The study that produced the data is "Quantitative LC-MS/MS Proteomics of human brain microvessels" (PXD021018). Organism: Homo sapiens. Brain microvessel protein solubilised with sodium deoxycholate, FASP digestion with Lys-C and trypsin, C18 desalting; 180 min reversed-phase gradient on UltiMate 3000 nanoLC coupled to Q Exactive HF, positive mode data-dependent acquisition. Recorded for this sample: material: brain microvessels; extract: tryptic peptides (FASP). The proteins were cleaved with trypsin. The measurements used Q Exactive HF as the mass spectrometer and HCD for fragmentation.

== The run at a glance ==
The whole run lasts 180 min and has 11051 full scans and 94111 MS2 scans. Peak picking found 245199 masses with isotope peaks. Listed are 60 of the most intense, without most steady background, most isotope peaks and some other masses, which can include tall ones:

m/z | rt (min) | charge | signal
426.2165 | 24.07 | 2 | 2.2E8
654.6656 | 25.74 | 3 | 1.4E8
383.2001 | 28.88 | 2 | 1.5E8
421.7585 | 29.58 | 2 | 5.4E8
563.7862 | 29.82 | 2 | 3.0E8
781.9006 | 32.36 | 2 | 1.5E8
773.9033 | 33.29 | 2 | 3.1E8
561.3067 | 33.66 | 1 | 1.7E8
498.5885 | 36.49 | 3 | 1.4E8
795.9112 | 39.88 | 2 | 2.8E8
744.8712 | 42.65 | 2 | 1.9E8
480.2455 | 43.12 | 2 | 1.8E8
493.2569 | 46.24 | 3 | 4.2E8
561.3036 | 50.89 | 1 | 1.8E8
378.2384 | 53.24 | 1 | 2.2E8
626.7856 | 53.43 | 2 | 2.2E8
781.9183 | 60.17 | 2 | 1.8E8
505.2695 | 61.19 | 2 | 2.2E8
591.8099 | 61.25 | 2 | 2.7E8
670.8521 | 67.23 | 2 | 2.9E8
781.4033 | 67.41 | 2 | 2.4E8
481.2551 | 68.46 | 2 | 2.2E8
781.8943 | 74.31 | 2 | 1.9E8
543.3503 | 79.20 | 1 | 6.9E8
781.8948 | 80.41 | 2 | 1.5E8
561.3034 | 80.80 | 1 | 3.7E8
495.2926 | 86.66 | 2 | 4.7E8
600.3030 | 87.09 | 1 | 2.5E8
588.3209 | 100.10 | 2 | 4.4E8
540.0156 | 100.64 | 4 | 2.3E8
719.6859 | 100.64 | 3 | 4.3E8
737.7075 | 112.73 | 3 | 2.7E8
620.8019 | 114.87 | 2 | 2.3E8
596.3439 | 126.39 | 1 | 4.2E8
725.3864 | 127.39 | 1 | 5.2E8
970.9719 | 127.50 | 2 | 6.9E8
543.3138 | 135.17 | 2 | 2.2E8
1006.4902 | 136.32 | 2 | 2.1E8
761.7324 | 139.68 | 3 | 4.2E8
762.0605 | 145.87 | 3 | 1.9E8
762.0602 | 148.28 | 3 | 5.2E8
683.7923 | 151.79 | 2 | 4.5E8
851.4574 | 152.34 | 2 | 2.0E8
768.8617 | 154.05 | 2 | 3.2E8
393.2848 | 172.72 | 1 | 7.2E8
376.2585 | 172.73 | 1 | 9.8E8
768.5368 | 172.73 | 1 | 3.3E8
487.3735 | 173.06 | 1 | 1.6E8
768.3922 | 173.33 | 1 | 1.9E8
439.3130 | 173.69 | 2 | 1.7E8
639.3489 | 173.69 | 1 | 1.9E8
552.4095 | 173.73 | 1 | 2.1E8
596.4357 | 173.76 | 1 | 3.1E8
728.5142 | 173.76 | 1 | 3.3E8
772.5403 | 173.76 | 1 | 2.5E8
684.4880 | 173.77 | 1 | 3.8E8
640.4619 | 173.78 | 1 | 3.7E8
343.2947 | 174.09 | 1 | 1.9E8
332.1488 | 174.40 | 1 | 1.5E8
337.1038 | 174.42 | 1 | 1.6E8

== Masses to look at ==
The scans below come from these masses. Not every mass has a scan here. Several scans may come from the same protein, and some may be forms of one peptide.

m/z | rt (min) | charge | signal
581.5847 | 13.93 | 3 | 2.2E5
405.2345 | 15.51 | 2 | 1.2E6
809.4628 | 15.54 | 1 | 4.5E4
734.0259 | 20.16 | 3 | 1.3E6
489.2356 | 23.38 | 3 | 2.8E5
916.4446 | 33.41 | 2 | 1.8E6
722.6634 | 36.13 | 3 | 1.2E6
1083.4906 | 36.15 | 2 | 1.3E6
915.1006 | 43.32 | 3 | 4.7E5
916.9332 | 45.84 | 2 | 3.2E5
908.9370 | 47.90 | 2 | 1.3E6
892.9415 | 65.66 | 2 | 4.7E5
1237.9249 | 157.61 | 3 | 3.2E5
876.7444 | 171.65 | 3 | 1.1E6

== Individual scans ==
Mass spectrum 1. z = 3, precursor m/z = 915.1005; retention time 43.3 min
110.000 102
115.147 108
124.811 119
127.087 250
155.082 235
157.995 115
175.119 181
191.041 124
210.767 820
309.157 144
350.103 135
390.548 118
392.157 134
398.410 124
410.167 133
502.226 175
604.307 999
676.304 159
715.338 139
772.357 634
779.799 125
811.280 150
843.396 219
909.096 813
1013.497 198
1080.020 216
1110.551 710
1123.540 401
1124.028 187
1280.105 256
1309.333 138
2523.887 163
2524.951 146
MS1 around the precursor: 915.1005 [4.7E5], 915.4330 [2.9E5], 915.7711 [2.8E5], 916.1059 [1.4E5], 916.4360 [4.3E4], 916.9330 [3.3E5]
Top hit: QGPSGASGERGPP(ox)GPMGPPGLAGPP(ox)GESGR
Certainty: very weak
Could also be: nothing close
Labelled peaks:
604.307,y13(2+)
909.096,prec-H2O(3+)
1110.551,y12
772.357,y8
1123.540,y24(2+)
127.087,GP-CO internal
155.082,GP internal
843.396,y9
1080.020,y23(2+)
1013.497,y11
175.119,y1
309.157,GPPG internal
715.338,y7
410.167,b5-NH3

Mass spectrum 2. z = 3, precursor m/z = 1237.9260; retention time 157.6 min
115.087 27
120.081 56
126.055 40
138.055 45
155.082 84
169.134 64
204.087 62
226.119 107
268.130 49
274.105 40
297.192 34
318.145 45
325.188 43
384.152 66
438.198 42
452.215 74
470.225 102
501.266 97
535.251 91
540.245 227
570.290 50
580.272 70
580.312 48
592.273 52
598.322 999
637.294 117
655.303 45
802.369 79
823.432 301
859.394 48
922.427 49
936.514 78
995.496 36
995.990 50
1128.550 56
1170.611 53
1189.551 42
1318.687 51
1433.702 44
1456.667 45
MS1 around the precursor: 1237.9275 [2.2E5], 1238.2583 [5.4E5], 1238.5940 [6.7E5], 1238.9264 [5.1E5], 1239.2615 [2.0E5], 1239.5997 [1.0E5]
Top hit: TGDAGPVGPP(ox)GPP(ox)GPP(ox)GP(ox)PGPPSAGFDFSFLPQPPQEK
Certainty: very weak
Could also be: TGDAGPVGPP(ox)GP(ox)PGPP(ox)GPP(ox)GPPSAGFDFSFLPQPPQEK (very weak)
These differ only in where the modification sits.
Labelled peaks for the leading candidate:
598.322,y5
823.432,y7
637.294,b8-H2O
226.119,PQ internal
501.266,y4
535.251,PP(ox)GPP(ox)G internal
155.082,GP internal
936.514,y8
452.215,PPQE internal
580.272,b7-H2O
384.152,b5-H2O
120.081,imm. F
1128.550,y21(2+)
1170.611,y10
922.427,b11
268.130,GPP(ox) internal
580.312,y5-H2O
1456.667,b17
655.303,b8
325.188,AGPV internal
1189.551,b14
438.198,P(ox)GPP(ox)G internal
274.105,b3

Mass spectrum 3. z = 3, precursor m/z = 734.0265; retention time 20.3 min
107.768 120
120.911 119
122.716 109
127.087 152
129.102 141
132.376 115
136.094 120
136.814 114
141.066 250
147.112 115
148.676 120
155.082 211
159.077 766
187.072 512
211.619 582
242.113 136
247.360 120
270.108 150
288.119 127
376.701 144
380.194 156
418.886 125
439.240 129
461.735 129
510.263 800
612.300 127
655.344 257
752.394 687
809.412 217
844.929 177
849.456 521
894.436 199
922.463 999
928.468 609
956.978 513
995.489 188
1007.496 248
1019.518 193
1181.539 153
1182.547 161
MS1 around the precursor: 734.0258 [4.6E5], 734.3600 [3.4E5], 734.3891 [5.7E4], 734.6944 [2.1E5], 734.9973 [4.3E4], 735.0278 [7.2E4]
Top hit: GETGPAGRP(ox)GEVGPP(ox)GPPGPAGEK
Certainty: very weak
Could also be: nothing close
Labelled peaks:
922.463,y10
510.263,y11(2+)
159.077,a2
752.394,y8
928.468,y20(2+)
956.978,y21(2+)
187.072,b2
655.344,y7
1007.496,y22(2+)
809.412,y9
155.082,GP internal
1019.518,y11
1182.547,b13 iso1
380.194,PGPAG internal
1181.539,b13
127.087,GP-CO internal
270.108,b3-H2O
376.701,y8(2+)
129.102,y1-H2O
461.735,y10(2+)
288.119,b3
147.112,y1

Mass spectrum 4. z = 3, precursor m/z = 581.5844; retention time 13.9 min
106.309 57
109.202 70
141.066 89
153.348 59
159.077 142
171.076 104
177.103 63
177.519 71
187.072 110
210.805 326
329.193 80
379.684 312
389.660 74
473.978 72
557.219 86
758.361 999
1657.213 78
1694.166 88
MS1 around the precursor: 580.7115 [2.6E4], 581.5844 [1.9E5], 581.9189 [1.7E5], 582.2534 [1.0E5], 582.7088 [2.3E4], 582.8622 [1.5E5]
Top hit: GEP(ox)GSP(ox)GENGAP(ox)GQMGPR
Certainty: very weak
Could also be: nothing close
Labelled peaks:
758.361,y7
379.684,y7(2+)
159.077,a2
187.072,b2
171.076,P(ox)G internal
557.219,b6
329.193,y3

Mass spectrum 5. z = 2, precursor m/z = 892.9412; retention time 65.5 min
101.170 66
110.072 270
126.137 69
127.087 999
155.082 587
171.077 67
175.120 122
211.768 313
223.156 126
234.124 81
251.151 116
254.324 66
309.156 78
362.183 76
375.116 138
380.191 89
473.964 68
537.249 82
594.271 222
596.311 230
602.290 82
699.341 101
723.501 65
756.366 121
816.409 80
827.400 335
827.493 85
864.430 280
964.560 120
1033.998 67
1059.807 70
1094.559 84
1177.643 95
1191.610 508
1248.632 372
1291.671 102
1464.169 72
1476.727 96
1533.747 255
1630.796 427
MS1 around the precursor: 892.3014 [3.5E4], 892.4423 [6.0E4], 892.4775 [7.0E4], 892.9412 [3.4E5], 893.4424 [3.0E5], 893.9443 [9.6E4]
Top hit: GPPGPMGPPGLAGPPGESGR
Certainty: very strong
Could also be: nothing close
Labelled peaks:
127.087,a2
155.082,b2
1191.610,y13
1630.796,y18
1248.632,y14
827.400,y9
864.430,y19(2+)
1533.747,y17
596.311,y13(2+)
594.271,b7
175.120,y1
756.366,y8
699.341,y7
1476.727,y16
1094.559,y12
537.249,b6
602.290,y6
234.124,b3-H2O
309.156,b4

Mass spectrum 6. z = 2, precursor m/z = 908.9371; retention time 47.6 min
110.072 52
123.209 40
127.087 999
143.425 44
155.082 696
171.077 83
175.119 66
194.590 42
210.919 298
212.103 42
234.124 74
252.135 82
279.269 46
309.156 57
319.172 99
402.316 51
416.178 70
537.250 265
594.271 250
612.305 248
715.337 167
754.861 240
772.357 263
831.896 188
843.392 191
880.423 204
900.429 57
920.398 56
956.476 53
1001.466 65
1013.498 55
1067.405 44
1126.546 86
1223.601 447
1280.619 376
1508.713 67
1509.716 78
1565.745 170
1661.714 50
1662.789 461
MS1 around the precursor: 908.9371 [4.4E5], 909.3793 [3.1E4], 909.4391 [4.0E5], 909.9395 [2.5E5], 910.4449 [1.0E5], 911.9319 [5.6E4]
Against scan 5, this peptide measures about 31.99 Da heavier. The peaks in common include that scan's b2, b4, b6, b7 and y1. Shifted by that mass, divided by the ion's charge: scan 5's y12 to 1126.546, y13 to 1223.601, y13(2+) to 612.305, y14 to 1280.619, y16 to 1508.713.
Top hit: GPPGPMGPP(ox)GLAGPP(ox)GESGR
Certainty: moderate
Could also be: nothing close
Labelled peaks:
127.087,a2
155.082,b2
1662.789,y18
1223.601,y13
1280.619,y14
537.250,b6
772.357,y8
594.271,b7
612.305,y13(2+)
754.861,y16(2+)
880.423,y19(2+)
843.392,y9
831.896,y18(2+)
1565.745,y17
715.337,y7
319.172,y3
1126.546,y12
171.077,P(ox)G internal
252.135,b3
1509.716,y16 iso1
234.124,b3-H2O
1508.713,y16
175.119,y1
900.429,prec-NH3(2+)
309.156,b4
1013.498,y11
956.476,y10

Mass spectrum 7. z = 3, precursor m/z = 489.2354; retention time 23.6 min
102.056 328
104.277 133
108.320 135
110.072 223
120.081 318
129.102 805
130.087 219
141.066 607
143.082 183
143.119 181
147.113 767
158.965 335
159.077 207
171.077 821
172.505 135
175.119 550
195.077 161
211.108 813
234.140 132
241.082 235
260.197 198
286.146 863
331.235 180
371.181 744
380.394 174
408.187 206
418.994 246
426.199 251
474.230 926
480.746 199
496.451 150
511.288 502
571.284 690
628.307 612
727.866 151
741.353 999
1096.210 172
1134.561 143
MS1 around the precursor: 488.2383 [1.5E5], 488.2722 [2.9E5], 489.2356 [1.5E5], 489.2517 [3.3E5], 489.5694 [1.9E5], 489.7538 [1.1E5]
Top hit: GEP(ox)GPTGLP(ox)GPP(ox)GER
Certainty: very weak
Could also be: nothing close
Labelled peaks:
741.353,y7
474.230,y4
286.146,y5(2+)
371.181,y7(2+)
571.284,y5
628.307,y6
175.119,y1
102.056,imm. E
426.199,P(ox)GPTG internal
159.077,a2

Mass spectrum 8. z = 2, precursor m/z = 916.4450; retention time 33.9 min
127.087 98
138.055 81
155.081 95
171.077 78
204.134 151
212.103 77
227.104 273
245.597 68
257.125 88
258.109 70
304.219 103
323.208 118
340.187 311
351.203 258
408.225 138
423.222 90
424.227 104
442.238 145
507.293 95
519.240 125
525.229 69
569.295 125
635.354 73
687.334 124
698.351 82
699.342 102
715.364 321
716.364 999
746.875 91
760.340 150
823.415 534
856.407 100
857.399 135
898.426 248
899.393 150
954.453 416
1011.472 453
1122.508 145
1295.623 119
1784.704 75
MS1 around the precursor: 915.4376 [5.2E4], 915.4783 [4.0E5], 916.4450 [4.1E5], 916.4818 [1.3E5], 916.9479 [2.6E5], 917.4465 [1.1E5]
Top hit: GEPGPVGVQGPP(ox)GPAGEEGK
Certainty: weak
Could also be: nothing close
Labelled peaks:
823.415,y18(2+)
1011.472,y11
954.453,y10
351.203,PGPV internal
204.134,y2
1122.508,y12-NH3
408.225,PGPVG internal
857.399,y9
519.240,y5
687.334,y7
1295.623,y14
507.293,PGPVGV internal
258.109,AGE internal
525.229,P(ox)GPAGE internal

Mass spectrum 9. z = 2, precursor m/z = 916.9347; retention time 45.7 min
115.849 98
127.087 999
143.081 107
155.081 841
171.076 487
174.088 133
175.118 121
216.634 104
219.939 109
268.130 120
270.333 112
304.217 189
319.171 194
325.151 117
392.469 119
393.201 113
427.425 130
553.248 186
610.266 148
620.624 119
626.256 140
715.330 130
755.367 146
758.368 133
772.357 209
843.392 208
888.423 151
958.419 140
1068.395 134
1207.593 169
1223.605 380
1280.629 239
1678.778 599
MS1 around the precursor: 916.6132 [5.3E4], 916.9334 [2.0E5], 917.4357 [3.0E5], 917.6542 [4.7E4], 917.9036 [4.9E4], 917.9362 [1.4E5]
Compared with scan 5, the neutral mass is about 47.99 Da heavier. The peaks in common include that scan's b2 and y1. Shifted by that mass, divided by the ion's charge: scan 5's y18 to 1678.778, y19(2+) to 888.423.
Top hit: GPP(ox)GPMGPP(ox)GLAGPP(ox)GESGR
Certainty: moderate
Could also be: nothing close
Labelled peaks:
127.087,a2
155.081,b2
1678.778,y18
171.076,P(ox)G internal
1223.605,y13
1280.629,y14
772.357,y8
843.392,y9
319.171,y3
553.248,b6
888.423,y19(2+)
610.266,b7
715.330,y7
175.118,y1
268.130,b3
325.151,b4
143.081,P(ox)G-CO internal

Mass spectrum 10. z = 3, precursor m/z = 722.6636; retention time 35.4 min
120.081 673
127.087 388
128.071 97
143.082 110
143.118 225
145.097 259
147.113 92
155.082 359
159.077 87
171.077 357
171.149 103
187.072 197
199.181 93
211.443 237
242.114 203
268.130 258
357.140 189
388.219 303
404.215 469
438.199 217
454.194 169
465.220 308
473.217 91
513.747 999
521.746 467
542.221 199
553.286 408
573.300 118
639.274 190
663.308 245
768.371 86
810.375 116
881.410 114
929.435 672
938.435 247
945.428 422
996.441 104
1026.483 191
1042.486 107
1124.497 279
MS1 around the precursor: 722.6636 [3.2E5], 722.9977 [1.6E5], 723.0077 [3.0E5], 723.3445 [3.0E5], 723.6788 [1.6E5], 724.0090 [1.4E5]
Top hit: GEP(ox)GPP(ox)GPAGFAGP(ox)P(ox)GADGQP(ox)GAK
Certainty: very weak
Could also be: nothing close
Labelled peaks:
120.081,imm. F
929.435,y10
521.746,y11(2+)
465.220,y10(2+)
388.219,y4
1124.497,b13
268.130,P(ox)GP internal
438.199,P(ox)GPP(ox)G internal
242.114,AGP(ox) internal
542.221,P(ox)GADGQ internal
187.072,b2
357.140,b4
454.194,b5
573.300,y6
1042.486,y11
996.441,b11
147.113,y1
159.077,a2

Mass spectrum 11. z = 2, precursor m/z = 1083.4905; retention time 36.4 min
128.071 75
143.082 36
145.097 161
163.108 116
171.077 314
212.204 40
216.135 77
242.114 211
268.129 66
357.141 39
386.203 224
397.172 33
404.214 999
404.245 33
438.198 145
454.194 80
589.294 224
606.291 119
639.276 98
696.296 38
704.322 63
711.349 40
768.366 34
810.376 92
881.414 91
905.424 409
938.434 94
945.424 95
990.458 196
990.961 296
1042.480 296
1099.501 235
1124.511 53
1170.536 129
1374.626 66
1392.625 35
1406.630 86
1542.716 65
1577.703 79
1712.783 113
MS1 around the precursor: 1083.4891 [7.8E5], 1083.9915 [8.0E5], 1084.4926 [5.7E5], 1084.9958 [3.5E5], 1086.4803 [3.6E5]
Top hit: GEP(ox)GPP(ox)GPAGFAGP(ox)P(ox)GADGQP(ox)GAK
Certainty: weak
Could also be: nothing close
Labelled peaks:
905.424,y20(2+)
990.961,y22(2+) iso1
1042.480,y11
1099.501,y12
242.114,AGP(ox) internal
990.458,y22(2+)
438.198,P(ox)GPP(ox)G internal
1170.536,y13
1712.783,y19
454.194,b5
1374.626,y15
268.129,P(ox)GP internal
1542.716,y17
1124.511,b13
357.141,b4
397.172,EP(ox)GP internal

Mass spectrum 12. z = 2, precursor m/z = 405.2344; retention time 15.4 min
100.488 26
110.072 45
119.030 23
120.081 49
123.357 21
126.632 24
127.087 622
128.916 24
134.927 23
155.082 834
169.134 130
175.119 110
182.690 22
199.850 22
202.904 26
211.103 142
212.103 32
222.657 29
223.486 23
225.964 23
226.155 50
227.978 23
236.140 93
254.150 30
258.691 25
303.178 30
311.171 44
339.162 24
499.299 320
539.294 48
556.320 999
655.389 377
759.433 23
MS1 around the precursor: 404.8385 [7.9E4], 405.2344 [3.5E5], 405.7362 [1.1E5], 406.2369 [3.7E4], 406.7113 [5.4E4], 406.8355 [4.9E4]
Top hit: GPVGPVGAR
Certainty: very strong
Could also be: nothing close
Labelled peaks:
556.320,y6
155.082,b2
127.087,a2
655.389,y7
499.299,y5
175.119,y1
236.140,b3-H2O
226.155,a3
539.294,y6-NH3
311.171,b4
254.150,b3
303.178,y3

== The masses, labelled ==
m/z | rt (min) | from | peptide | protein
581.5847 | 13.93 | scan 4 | GEP(ox)GSP(ox)GENGAP(ox)GQMGPR (only a guess) | COL1A1, if the peptide is right
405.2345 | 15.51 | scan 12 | GPVGPVGAR | COL1A1
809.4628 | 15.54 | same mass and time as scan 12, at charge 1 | GPVGPVGAR | COL1A1
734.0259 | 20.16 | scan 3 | GETGPAGRP(ox)GEVGPP(ox)GPPGPAGEK (only a guess) | COL1A1, if the peptide is right
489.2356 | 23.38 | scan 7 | GEP(ox)GPTGLP(ox)GPP(ox)GER (only a guess) | COL1A1, if the peptide is right
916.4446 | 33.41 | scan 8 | GEPGPVGVQGPP(ox)GPAGEEGK (only a guess) | COL1A1, if the peptide is right
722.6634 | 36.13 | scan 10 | GEP(ox)GPP(ox)GPAGFAGP(ox)P(ox)GADGQP(ox)GAK (only a guess) | COL1A1, if the peptide is right
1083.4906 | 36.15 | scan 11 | GEP(ox)GPP(ox)GPAGFAGP(ox)P(ox)GADGQP(ox)GAK (only a guess) | COL1A1, if the peptide is right
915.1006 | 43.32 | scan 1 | QGPSGASGERGPP(ox)GPMGPPGLAGPP(ox)GESGR (only a guess) | COL1A1, if the peptide is right
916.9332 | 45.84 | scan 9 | GPP(ox)GPMGPP(ox)GLAGPP(ox)GESGR (uncertain) | COL1A1, if the peptide is right
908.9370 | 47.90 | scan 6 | GPPGPMGPP(ox)GLAGPP(ox)GESGR (uncertain) | COL1A1, if the peptide is right
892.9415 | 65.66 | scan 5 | GPPGPMGPPGLAGPPGESGR | COL1A1
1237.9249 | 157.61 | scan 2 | TGDAGPVGPP(ox)GPP(ox)GPP(ox)GP(ox)PGPPSAGFDFSFLPQPPQEK (only a guess) | COL1A1, if the peptide is right
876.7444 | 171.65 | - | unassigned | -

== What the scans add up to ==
- Scans 5 and 12: 2 peptides of Collagen alpha-1(I) chain (COL1A1, P02452). These scans cover residues 995-1014 and 1076-1084 of its 1464 residues. Scans 1, 2, 3, 4, 6, 7, 8, 9, 10 and 11 may belong here too.